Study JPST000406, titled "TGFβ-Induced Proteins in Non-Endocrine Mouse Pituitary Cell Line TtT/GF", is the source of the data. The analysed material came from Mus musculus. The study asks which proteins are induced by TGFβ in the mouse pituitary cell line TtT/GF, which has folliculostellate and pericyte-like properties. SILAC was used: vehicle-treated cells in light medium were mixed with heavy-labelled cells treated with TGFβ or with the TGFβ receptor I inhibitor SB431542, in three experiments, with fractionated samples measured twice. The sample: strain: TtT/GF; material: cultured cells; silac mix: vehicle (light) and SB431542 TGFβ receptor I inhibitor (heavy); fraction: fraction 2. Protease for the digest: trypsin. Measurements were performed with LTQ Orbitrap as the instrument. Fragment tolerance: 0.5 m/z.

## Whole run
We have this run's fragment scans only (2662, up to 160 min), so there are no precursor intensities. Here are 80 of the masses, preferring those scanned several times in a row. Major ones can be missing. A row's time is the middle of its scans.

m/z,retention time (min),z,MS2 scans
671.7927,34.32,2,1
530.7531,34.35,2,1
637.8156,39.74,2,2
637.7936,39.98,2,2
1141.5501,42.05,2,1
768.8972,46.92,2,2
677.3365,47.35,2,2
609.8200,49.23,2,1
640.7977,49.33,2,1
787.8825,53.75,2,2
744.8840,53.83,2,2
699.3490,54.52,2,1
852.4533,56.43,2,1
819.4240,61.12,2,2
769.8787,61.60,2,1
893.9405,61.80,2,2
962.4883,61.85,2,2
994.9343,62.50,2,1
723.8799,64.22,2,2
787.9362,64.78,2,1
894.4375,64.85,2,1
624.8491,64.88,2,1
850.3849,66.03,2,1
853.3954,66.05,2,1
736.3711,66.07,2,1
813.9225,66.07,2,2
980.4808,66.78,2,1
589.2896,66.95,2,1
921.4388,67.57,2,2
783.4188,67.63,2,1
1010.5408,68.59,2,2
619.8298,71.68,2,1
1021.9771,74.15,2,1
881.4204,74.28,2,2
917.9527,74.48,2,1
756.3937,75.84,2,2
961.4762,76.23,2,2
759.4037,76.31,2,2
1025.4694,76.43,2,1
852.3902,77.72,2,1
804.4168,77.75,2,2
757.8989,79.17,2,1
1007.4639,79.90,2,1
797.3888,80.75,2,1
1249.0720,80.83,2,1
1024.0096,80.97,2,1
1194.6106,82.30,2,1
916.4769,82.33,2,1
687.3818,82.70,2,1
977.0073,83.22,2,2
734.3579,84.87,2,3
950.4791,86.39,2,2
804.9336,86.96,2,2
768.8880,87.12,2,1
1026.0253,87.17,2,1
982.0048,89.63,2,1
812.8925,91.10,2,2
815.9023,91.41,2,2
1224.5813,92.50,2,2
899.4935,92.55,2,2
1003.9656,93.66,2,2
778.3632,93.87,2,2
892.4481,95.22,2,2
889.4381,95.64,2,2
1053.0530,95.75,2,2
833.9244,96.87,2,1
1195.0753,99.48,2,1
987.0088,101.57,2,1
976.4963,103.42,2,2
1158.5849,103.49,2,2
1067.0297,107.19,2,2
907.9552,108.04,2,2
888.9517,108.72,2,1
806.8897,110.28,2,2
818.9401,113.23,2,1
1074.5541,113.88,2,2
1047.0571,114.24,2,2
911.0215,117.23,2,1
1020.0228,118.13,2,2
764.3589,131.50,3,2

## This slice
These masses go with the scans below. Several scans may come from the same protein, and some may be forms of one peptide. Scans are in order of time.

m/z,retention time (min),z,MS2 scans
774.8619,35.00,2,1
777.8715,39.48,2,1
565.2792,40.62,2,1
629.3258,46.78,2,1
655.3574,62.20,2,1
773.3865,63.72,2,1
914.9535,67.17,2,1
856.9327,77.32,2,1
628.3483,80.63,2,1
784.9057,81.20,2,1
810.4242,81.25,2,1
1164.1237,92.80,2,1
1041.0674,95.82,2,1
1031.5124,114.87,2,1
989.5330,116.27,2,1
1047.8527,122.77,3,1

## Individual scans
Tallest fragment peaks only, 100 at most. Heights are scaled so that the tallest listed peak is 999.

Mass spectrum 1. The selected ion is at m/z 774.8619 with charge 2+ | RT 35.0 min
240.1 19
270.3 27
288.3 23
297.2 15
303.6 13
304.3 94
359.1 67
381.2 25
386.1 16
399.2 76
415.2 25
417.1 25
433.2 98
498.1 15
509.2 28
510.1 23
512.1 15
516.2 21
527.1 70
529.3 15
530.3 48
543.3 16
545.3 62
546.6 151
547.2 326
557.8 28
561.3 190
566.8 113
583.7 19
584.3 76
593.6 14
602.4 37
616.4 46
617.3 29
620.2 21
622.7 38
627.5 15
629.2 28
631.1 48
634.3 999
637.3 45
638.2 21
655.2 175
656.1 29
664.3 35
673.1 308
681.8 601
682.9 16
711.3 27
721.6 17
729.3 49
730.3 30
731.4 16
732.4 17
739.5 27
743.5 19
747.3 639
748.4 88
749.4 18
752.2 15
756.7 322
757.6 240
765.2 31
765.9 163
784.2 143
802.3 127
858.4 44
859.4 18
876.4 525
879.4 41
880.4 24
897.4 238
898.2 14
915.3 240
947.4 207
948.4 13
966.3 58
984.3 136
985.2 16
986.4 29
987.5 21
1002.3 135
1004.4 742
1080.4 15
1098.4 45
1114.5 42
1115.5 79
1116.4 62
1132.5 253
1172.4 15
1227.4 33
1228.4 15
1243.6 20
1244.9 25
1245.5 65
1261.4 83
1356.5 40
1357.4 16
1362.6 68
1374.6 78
Best candidate: SVTEQGAELSNEER
Confidence in the match: near certain
Competing matches: none
Assigned peaks: y2 304.3, y3 433.2, y4 547.2, y5 634.3, y6 747.3, y7 876.4, y8 947.4, y9 1004.4, y10 1132.5, y10++ 566.8, y11 1261.4, y12 1362.6, y12++ 681.8, b4 417.1, b5 545.3, b6 602.4, b8 802.3, b9 915.3, b12 1245.5, b13 1374.6, y3-H2O 415.2, y4-NH3 530.3, y6-H2O 729.3, y7-H2O 858.4, y9-H2O 986.4, y10-H2O 1114.5, y10-NH3 1115.5, y11-H2O 1243.6, b3-H2O 270.3, b4-H2O 399.2, b6-H2O 584.3, b7-H2O 655.2, b9-H2O 897.4, b11-H2O 1098.4, b12-H2O 1227.4, b13-H2O 1356.5, b7 or y12-H2O++ 673.1, precursor-H2O++ 765.9, b7-H2O M+1 656.1, y6 M+1 748.4, b9-H2O M+1 898.2, y8 M+1 948.4, y9-H2O M+1 987.5, b13-H2O M+1 1357.4

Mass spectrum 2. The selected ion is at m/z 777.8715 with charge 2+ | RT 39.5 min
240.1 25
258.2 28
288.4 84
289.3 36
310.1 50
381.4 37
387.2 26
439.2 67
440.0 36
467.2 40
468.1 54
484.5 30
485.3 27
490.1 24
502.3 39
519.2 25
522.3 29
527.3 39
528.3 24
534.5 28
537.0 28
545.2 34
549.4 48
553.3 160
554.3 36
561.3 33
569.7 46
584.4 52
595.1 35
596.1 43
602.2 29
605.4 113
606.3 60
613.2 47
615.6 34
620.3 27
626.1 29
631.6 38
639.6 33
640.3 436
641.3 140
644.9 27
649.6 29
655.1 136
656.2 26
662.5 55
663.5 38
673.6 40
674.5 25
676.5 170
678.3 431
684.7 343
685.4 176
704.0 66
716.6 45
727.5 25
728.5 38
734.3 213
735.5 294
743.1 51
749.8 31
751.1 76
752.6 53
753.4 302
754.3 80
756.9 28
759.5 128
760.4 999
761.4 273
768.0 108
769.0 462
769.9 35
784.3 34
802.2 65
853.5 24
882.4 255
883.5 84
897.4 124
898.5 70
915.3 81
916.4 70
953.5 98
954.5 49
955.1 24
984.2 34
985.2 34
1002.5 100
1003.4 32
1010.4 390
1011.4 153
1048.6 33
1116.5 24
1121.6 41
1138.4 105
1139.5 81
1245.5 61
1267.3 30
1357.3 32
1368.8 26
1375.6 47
Against scan 1, the neutral mass is about 6.02 Da heavier. Recurring here: that scan's b5, b6, b8, b9 and b12. Shifted by that mass: scan 1's y2 to 310.1, y3 to 439.2, y4 to 553.3, y5 to 640.3, y6 to 753.4.
Best candidate: SVTEQGAELSNEER[+6.0201]
Confidence in the match: near certain
Competing matches: none
Assigned peaks: y2 310.1, y3 439.2, y4 553.3, y5 640.3, y6 753.4, y7 882.4, y8 953.5, y9 1010.4, y10 1138.4, y12++ 684.7, y13++ 734.3, b5 545.2, b6 602.2, b8 802.2, b9 915.3, b10 1002.5, b11 1116.5, b12 1245.5, b5-H2O 527.3, b8-H2O 784.3, b9-H2O 897.4, precursor-H2O++ 769.0, y4 M+1 554.3, y5 M+1 641.3, y6 M+1 754.3, y7 M+1 883.5, y8 M+1 954.5, b10 M+1 1003.4, y9 M+1 1011.4, y10 M+1 1139.5

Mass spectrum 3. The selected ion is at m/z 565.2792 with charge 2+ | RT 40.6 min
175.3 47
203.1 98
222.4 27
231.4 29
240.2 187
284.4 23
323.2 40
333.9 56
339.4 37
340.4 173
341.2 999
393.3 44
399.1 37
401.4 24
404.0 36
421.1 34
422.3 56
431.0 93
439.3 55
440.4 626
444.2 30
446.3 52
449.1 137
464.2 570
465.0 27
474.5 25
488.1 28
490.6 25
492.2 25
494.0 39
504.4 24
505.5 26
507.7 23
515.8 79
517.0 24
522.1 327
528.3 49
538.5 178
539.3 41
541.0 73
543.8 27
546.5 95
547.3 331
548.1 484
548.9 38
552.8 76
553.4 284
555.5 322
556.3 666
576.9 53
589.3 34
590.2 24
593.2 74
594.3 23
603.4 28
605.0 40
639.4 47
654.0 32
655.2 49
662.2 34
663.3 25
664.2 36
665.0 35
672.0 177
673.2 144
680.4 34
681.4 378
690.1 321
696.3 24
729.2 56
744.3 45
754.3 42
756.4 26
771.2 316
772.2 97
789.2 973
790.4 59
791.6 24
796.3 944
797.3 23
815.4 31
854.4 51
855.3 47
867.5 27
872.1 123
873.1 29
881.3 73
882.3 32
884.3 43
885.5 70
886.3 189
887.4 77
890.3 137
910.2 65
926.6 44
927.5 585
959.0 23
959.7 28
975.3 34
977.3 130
Best candidate: SDMDQIVTSK[+6.0201]
Confidence in the match: near certain
Competing matches: none
Assigned peaks: y2 240.2, y3 341.2, y4 440.4, y5 553.4, y6 681.4, y7 796.3, y8 927.5, y8++ 464.2, y9++ 522.1, b2 203.1, b3 333.9, b4 449.1, b6 690.1, b7 789.2, b8 890.3, b9 977.3, y3-H2O 323.2, b4-H2O 431.0, b6-H2O 672.0, b7-H2O 771.2, a4 421.1, precursor-H2O++ 556.3, b7-H2O M+1 772.2, b7 M+1 790.4, y7 M+1 797.3

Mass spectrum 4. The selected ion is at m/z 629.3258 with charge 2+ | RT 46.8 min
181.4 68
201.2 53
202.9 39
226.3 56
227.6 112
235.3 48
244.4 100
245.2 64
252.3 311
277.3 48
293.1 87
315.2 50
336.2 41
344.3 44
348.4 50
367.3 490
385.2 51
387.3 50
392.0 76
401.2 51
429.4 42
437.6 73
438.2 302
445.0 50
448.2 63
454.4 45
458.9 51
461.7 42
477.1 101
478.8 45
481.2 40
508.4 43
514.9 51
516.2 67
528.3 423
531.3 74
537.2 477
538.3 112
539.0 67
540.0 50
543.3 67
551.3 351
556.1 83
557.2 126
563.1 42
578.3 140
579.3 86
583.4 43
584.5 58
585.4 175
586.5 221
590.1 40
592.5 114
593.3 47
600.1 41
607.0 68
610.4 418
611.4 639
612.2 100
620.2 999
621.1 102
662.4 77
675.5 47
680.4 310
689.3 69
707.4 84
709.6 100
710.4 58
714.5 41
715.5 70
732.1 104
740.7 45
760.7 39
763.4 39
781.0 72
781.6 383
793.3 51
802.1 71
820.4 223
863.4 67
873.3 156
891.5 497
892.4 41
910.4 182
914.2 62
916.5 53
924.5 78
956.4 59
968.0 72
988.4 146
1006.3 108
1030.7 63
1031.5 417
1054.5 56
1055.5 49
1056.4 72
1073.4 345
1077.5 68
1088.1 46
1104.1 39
Best candidate: ALYETELADAR[+6.0201]
Confidence in the match: near certain
Competing matches: none
Assigned peaks: y2 252.3, y3 367.3, y4 438.2, y5 551.3, y6 680.4, y8 910.4, y9 1073.4, y9++ 537.2, b4 477.1, b5 578.3, b6 707.4, b7 820.4, b8 891.5, b10 1077.5, y6-H2O 662.4, y7-H2O 763.4, b6-H2O 689.3, b9-H2O 988.4, precursor-H2O++ 620.2

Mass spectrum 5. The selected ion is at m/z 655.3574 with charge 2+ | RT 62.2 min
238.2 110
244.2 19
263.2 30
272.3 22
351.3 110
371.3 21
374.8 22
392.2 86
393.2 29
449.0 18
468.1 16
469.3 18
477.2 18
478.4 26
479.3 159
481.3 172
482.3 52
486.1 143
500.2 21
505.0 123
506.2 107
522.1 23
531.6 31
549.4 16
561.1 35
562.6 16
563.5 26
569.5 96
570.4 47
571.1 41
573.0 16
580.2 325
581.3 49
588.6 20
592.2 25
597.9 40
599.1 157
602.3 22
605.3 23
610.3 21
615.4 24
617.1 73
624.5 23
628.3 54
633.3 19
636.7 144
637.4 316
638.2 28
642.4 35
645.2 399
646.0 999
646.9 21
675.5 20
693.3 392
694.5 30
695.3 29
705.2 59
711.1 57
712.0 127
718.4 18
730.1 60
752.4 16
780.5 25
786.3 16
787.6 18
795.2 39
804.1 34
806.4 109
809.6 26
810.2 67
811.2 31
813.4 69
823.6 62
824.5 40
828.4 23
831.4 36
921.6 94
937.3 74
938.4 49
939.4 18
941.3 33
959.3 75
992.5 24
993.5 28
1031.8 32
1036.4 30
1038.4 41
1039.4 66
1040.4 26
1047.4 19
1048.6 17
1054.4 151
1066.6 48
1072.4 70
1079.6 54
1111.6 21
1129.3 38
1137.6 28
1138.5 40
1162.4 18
Best candidate: ETSADILTQIGR[+6.0201]
Confidence in the match: near certain
Competing matches: none
Assigned peaks: y2 238.2, y3 351.3, y4 479.3, y5 580.2, y6 693.3, y7 806.4, y8 921.6, y9 992.5, y10 1079.6, b6 617.1, b8 831.4, b9 959.3, b10 1072.4, b5-H2O 486.1, b6-H2O 599.1, b8-H2O 813.4, b9-H2O 941.3, b10-H2O 1054.4, b11-H2O 1111.6, precursor-H2O++ 646.0, y5 M+1 581.3, y6 M+1 694.5

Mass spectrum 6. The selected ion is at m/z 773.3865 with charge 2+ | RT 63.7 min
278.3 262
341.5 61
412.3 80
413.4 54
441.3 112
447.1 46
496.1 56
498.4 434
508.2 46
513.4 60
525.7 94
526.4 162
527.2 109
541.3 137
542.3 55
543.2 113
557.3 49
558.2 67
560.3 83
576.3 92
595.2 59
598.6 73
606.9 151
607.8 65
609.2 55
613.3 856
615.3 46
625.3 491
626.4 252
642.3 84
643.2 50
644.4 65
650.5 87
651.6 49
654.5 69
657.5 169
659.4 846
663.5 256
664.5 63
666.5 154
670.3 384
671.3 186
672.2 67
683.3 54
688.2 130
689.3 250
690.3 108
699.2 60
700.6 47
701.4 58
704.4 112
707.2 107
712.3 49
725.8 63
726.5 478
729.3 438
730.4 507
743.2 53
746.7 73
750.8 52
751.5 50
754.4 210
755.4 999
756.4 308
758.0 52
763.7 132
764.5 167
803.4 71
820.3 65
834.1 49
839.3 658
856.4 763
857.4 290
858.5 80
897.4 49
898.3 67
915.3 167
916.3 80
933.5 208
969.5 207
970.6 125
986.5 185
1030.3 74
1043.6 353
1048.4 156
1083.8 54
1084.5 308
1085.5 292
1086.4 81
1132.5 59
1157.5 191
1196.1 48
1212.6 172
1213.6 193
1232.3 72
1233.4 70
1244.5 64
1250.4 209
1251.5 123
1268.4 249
Best candidate: VDSSNGFLIDGYPR[+6.0201]
Confidence in the match: near certain
Competing matches: none
Assigned peaks: y2 278.3, y3 441.3, y4 498.4, y5 613.3, y6 726.5, y7 839.3, y8 986.5, y9 1043.6, y10 1157.5, y12++ 666.5, b6 560.3, b7 707.2, b8 820.3, b9 933.5, b10 1048.4, y8-NH3 969.5, b6-NH3 543.2, b7-H2O 689.3, b8-NH3 803.4, precursor-H2O++ 764.5, y8-NH3 M+1 970.6

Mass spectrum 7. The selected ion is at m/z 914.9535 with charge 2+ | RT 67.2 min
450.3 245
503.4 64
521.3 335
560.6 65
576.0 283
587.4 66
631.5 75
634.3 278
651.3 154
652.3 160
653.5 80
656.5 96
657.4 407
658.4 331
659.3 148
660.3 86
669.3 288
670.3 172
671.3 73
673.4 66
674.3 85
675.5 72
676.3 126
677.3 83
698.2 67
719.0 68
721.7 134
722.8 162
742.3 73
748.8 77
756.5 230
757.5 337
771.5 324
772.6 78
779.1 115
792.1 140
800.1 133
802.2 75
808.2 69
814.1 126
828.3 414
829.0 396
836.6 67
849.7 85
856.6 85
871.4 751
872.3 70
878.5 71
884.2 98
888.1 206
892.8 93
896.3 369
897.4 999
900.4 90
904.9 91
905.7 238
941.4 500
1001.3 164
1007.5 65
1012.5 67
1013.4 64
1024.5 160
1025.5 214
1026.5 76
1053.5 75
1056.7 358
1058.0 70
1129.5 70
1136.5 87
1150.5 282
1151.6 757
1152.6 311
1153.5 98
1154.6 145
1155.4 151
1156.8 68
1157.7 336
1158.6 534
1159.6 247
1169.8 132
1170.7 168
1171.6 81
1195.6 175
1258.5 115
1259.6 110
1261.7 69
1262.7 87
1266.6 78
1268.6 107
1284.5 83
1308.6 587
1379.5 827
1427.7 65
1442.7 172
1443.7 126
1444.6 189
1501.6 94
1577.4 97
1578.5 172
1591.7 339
Best candidate: GDLVC[+57.0215]EVDLGHLAPDGR[+6.0201]
Confidence in the match: near certain
Competing matches: none
Assigned peaks: y4 450.3, y5 521.3, y6 634.3, y7 771.5, y8 828.3, y9 941.4, y10 1056.7, y11 1155.4, y12 1284.5, y13 1444.6, y13++ 722.8, y15++ 829.0, b6 674.3, b9 1001.3, b11 1195.6, b12 1308.6, b13 1379.5, b15 1591.7, y5-H2O 503.4, y12-H2O 1266.6, y13-NH3 1427.7

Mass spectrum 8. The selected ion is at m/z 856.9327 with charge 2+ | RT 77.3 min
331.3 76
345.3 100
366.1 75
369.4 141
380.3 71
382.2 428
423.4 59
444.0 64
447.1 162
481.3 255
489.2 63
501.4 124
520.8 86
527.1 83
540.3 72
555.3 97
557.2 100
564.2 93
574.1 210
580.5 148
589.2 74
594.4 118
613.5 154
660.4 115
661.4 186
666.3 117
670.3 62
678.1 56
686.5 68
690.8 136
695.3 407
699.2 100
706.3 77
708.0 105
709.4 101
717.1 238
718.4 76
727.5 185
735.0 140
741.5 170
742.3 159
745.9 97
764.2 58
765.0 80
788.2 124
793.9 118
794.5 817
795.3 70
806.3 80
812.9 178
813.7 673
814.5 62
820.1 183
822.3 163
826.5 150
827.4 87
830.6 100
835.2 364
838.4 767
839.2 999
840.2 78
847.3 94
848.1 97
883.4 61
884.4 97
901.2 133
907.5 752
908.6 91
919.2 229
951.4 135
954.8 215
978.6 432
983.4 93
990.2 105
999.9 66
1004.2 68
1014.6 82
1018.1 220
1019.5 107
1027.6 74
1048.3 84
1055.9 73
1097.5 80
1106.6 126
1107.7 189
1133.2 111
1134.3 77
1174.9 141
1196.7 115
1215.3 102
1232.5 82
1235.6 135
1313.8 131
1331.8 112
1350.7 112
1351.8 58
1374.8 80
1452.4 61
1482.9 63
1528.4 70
Best candidate: GFGTDEQAIVDVVSNR[+6.0201]
Confidence in the match: near certain
Competing matches: none
Assigned peaks: y3 382.2, y4 481.3, y5 580.5, y6 695.3, y7 794.5, y8 907.5, y9 978.6, y10 1106.6, y11 1235.6, y12 1350.7, b8 806.3, b9 919.2, b12 1232.5, b13 1331.8, b6-H2O 589.2, b7-H2O 717.1, b7-NH3 718.4, b8-H2O 788.2, precursor-H2O++ 848.1, y7 M+1 795.3, y8 M+1 908.6, y12 M+1 1351.8

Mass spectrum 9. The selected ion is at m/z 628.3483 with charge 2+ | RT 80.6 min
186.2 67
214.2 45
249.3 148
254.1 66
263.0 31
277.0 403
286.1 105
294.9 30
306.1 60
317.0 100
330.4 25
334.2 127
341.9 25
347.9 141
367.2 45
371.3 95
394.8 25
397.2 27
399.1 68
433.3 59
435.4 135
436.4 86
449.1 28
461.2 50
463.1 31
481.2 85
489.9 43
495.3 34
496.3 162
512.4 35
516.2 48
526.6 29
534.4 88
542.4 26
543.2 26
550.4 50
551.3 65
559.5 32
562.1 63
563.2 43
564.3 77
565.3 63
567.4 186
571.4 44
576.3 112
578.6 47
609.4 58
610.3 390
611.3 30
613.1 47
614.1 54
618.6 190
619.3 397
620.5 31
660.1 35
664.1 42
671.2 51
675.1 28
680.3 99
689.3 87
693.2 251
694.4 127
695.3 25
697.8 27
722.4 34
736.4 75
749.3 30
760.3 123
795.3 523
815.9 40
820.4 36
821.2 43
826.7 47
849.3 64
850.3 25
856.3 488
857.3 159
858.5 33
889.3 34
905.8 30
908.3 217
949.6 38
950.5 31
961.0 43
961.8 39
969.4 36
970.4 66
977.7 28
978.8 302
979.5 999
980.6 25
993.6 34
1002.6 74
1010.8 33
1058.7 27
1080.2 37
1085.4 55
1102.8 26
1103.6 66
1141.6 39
Best candidate: FEALDLAELTK[+6.0201]
Confidence in the match: near certain
Competing matches: none
Assigned peaks: y2 254.1, y3 367.2, y4 496.3, y5 567.4, y6 680.3, y7 795.3, y8 908.3, y9 979.5, b2 277.0, b3 347.9, b4 461.2, b5 576.3, b6 689.3, b7 760.3, b8 889.3, b9 1002.6, b10 1103.6, y9-H2O++ 481.2, b6-H2O 671.2, b10-H2O 1085.4, a2 249.3, precursor-H2O++ 619.3, y9 M+1 980.6

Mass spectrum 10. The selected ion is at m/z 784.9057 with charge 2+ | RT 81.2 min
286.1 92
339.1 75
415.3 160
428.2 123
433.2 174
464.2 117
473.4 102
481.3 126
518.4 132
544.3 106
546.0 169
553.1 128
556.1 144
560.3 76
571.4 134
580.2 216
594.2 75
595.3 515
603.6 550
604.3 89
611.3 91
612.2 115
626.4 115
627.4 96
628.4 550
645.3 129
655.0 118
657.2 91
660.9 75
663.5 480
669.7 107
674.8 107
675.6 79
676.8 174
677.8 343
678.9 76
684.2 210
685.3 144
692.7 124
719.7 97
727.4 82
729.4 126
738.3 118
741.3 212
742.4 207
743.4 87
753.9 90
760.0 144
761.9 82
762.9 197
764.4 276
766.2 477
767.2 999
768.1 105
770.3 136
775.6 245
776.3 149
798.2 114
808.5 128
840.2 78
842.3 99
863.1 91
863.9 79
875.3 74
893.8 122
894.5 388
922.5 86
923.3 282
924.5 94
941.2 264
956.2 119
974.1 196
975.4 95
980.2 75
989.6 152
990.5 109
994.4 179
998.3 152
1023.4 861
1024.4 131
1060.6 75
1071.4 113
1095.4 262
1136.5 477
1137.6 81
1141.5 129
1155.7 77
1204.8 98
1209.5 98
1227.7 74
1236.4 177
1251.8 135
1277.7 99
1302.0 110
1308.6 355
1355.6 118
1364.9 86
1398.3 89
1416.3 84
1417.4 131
Best candidate: FLGDIEIWNQAEK[+6.0201]
Confidence in the match: near certain
Competing matches: none
Assigned peaks: y4 481.3, y5 595.3, y7 894.5, y8 1023.4, y9 1136.5, y10++ 626.4, y11 1308.6, y11++ 655.0, b4 433.2, y4-NH3 464.2, b6-H2O 657.2, b7-H2O 770.3, a9 1060.6, y8 M+1 1024.4, y9 M+1 1137.6

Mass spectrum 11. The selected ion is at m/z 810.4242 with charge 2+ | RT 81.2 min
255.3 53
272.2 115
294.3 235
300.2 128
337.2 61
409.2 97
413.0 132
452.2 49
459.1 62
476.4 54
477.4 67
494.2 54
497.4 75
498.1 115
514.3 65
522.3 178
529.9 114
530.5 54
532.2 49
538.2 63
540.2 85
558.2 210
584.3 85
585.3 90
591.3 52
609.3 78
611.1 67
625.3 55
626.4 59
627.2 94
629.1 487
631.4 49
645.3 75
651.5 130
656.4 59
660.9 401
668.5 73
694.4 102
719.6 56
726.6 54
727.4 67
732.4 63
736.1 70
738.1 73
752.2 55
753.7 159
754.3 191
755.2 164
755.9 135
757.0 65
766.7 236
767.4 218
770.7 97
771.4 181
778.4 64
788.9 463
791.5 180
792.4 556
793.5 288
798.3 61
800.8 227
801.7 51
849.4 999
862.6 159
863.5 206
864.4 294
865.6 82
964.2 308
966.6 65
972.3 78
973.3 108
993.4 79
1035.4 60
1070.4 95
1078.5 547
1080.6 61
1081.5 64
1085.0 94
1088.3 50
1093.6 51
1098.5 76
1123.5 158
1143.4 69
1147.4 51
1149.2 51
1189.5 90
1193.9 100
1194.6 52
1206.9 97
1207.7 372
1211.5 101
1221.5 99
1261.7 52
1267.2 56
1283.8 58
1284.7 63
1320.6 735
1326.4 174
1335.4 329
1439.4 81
Best candidate: WILENDPTELDLR[+6.0201]
Confidence in the match: near certain
Competing matches: none
Assigned peaks: y2 294.3, y3 409.2, y4 522.3, y5 651.5, y6 752.2, y7 849.4, y8 964.2, y9 1078.5, y10 1207.7, y11 1320.6, y11++ 660.9, b2 300.2, b3 413.0, b5 656.4, b6 771.4, b9 1098.5, b10 1211.5, b11 1326.4, y10-H2O 1189.5, b6-NH3 754.3, b9-NH3 1081.5, b10-NH3 1194.6, a2 272.2, a4 514.3

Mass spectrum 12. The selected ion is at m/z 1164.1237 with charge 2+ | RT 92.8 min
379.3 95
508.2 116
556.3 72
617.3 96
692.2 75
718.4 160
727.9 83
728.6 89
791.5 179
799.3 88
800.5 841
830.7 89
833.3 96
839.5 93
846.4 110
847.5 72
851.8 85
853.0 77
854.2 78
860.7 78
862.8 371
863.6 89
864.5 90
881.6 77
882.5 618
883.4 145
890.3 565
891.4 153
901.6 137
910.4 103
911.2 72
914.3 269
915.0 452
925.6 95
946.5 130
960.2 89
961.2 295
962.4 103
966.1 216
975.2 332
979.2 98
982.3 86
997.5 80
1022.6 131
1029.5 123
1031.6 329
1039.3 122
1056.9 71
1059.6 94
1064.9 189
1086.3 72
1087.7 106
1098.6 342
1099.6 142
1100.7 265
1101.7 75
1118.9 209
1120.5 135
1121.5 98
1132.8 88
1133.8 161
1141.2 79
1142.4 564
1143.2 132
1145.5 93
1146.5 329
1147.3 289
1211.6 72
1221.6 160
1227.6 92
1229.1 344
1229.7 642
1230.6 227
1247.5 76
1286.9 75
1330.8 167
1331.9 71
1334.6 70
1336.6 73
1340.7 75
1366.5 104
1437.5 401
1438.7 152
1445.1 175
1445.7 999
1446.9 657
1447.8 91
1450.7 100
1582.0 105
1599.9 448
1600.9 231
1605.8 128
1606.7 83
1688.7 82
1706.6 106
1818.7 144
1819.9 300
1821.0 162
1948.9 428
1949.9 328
Best candidate: VVWDLDR[+6.0201]PLETDC[+57.0215]TLELLK[+6.0201]
Confidence in the match: near certain
Competing matches: none
Assigned peaks: y3 379.3, y4 508.2, y7 882.5, y8 997.5, y9 1098.6, y10 1227.6, y11 1340.7, y13 1599.9, y13++ 800.5, y15++ 915.0, b7 890.3, b9 1100.7, b10 1229.7, b11 1330.8, b12 1445.7, b13 1605.8, b15 1819.9, b16 1948.9, b16++ 975.2, b17++ 1031.6, y7-H2O 864.5, b10-H2O 1211.6, b14-H2O 1688.7, y7 M+1 883.4, b7 M+1 891.4, y9 M+1 1099.6, b9 M+1 1101.7, b10 M+1 1230.6, b11 M+1 1331.9, b12 M+1 1446.9, y13 M+1 1600.9, b13 M+1 1606.7, b15 M+1 1821.0, b16 M+1 1949.9

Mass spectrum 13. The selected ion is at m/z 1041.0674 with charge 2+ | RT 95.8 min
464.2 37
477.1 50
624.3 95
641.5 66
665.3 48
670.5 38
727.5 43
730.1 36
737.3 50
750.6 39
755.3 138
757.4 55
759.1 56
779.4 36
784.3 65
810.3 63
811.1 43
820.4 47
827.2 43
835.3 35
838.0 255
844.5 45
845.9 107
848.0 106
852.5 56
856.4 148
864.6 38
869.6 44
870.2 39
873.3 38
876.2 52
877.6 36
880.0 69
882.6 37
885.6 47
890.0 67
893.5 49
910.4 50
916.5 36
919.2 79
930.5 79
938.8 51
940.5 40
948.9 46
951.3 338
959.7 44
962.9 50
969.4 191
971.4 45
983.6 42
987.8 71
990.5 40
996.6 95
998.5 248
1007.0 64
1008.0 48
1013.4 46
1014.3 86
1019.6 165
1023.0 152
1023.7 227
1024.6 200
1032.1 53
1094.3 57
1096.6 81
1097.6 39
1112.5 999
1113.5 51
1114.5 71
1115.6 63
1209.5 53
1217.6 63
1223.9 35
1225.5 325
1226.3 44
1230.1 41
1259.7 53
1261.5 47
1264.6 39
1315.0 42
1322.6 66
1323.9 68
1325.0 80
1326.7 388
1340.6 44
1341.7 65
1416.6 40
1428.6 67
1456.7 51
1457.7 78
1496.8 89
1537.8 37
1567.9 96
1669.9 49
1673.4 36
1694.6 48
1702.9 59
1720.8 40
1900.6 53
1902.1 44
Best candidate: ALSEIAGITLPYDTLDQVR[+6.0201]
Confidence in the match: near certain
Competing matches: none
Assigned peaks: y7 852.5, y9 1112.5, y10 1225.5, y11 1326.7, y13 1496.8, y14 1567.9, b8 755.3, b9 856.4, b10 969.4, y7-NH3 835.3, y8-NH3 998.5, y18-H2O++ 996.6, b7-H2O 624.3, a8 727.5, y9 M+1 1113.5

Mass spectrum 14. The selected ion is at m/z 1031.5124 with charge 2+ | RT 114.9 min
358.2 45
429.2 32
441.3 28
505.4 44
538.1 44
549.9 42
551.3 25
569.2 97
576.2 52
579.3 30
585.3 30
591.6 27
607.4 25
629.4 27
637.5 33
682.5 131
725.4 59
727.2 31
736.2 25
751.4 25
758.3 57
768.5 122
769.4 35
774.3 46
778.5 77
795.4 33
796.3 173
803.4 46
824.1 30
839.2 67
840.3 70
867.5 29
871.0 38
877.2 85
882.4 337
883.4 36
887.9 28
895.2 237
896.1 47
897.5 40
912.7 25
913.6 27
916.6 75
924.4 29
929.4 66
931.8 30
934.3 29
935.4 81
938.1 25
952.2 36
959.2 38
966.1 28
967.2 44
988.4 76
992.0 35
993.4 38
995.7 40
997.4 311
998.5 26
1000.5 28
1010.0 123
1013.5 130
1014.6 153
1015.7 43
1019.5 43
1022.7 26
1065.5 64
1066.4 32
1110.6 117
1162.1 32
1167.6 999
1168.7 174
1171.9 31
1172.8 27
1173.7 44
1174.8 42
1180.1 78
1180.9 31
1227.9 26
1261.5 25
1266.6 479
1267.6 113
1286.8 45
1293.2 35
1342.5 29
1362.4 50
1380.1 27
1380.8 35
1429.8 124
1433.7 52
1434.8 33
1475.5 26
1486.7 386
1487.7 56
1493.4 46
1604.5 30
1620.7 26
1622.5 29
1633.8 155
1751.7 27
Best candidate: APMEFGYVGIDSILEQMR[+6.0201]
Confidence in the match: near certain
Competing matches: none
Assigned peaks: y4 569.2, y5 682.5, y6 795.4, y7 882.4, y8 997.4, y9 1110.6, y10 1167.6, y11 1266.6, y12 1429.8, y13 1486.7, y14 1633.8, b4 429.2, b5 576.2, b7 796.3, b8 895.2, b10 1065.5, b13 1380.8, y4-H2O 551.3, b8-H2O 877.2, b9-H2O 934.3, a7 768.5, a8 867.5, y7 M+1 883.4, b8 M+1 896.1, y8 M+1 998.5, b10 M+1 1066.4, y10 M+1 1168.7, y13 M+1 1487.7

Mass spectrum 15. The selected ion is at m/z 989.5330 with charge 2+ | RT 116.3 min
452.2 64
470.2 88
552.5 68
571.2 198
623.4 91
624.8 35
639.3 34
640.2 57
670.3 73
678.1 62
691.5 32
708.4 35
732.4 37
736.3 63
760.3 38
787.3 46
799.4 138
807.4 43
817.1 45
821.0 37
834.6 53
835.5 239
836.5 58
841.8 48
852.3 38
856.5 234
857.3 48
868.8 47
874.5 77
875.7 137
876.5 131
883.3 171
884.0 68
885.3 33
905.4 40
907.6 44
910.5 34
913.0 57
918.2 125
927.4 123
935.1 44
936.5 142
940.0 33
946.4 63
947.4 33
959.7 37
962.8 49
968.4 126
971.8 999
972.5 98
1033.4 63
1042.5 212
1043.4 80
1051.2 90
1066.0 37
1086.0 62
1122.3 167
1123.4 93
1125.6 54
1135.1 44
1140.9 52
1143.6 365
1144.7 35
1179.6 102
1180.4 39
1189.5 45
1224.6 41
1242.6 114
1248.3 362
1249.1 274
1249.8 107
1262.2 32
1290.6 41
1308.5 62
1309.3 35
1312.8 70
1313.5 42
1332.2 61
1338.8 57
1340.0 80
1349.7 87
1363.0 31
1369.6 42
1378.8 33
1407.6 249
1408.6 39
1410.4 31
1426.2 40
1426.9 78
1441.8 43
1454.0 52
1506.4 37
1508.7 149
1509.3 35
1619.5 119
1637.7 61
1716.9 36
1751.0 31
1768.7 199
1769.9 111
Best candidate: VLPLEALVTDAGEVTEMGK[+6.0201]
Confidence in the match: near certain
Competing matches: none
Assigned peaks: y4 470.2, y5 571.2, y6 670.3, y7 799.4, y8 856.5, y9 927.4, y10 1042.5, y11 1143.6, y12 1242.6, y17++ 883.3, b5 552.5, b6 623.4, b7 736.3, b8 835.5, b9 936.5, b12 1179.6, b13 1308.5, b14 1407.6, b15 1508.7, b16 1637.7, b17 1768.7, y4-H2O 452.2, y11-H2O 1125.6, y12-H2O 1224.6, b13-H2O 1290.6, a7 708.4, a8 807.4, b8 M+1 836.5, y10 M+1 1043.4, y11 M+1 1144.7

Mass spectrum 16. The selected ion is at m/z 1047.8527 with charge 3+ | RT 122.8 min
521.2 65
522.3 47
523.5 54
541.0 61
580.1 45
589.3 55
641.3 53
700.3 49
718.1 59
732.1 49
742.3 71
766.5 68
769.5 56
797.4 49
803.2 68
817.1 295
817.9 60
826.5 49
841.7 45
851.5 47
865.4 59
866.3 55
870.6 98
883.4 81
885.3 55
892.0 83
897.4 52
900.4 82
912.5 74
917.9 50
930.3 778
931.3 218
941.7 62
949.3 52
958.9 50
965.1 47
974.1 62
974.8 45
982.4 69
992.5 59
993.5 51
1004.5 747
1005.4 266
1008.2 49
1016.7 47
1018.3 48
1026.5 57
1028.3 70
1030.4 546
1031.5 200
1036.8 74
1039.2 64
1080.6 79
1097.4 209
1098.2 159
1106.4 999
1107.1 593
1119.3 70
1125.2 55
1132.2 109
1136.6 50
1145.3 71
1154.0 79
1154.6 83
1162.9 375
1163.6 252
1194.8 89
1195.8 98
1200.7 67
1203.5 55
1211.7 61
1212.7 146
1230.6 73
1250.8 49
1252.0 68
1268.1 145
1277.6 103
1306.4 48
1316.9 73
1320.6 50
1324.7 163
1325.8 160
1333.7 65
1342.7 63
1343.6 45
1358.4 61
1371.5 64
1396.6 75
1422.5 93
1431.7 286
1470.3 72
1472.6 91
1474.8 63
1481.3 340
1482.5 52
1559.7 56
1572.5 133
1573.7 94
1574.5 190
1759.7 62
Best candidate: AFADALEVIPMALSENSGMNPIQTMTEVR[+6.0201]
Confidence in the match: near certain
Competing matches: none
Assigned peaks: y5 641.3, y6 742.3, y7 870.6, y9 1080.6, y10 1194.8, y16++ 900.4, y18++ 992.5, y20++ 1106.4, y21++ 1162.9, y22++ 1212.7, y23++ 1277.6, y24++ 1333.7, b6 589.3, b9 930.3, b13 1342.7, b22++ 1136.6, b27++ 1431.7, b28++ 1481.3, y20-H2O++ 1097.4, y23-H2O++ 1268.1, b7-H2O 700.3, b9-H2O 912.5, b13-H2O or y24-H2O++ 1324.7, b28-H2O++ or b28-NH3++ 1472.6, b9 M+1 931.3, b13 M+1 1343.6

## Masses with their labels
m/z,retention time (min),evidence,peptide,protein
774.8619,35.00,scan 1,SVTEQGAELSNEER,Ywhaz
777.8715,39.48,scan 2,SVTEQGAELSNEER[+6.0201],Ywhaz
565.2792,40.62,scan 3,SDMDQIVTSK[+6.0201],Niban1
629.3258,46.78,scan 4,ALYETELADAR[+6.0201],Lmnb1
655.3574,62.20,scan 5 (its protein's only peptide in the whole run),ETSADILTQIGR[+6.0201],Tmem109 (rests on one peptide)
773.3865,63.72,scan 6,VDSSNGFLIDGYPR[+6.0201],Ak1
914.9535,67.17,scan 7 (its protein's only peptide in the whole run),GDLVC[+57.0215]EVDLGHLAPDGR[+6.0201],Ptgr3 (rests on one peptide)
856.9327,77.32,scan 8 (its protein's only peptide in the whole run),GFGTDEQAIVDVVSNR[+6.0201],Anxa7 (rests on one peptide)
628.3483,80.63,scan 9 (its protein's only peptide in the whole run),FEALDLAELTK[+6.0201],Fundc2 (rests on one peptide)
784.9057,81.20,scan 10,FLGDIEIWNQAEK[+6.0201],Tars1
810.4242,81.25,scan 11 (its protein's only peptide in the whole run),WILENDPTELDLR[+6.0201],Nedd4 (rests on one peptide)
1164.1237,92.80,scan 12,VVWDLDR[+6.0201]PLETDC[+57.0215]TLELLK[+6.0201],Tars1
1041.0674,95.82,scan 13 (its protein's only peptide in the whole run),ALSEIAGITLPYDTLDQVR[+6.0201],Ndufs1 (rests on one peptide)
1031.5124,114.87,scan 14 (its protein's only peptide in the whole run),APMEFGYVGIDSILEQMR[+6.0201],Septin9 (rests on one peptide)
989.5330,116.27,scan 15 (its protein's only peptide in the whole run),VLPLEALVTDAGEVTEMGK[+6.0201],Gcn1 (rests on one peptide)
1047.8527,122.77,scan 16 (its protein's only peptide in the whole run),AFADALEVIPMALSENSGMNPIQTMTEVR[+6.0201],Cct5 (rests on one peptide)

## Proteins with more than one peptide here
- Scans 10 and 12: 2 peptides of Threonine--tRNA ligase 1, cytoplasmic (Tars1, Q9D0R2). These scans cover residues 124-142 and 504-516 of its 722 residues.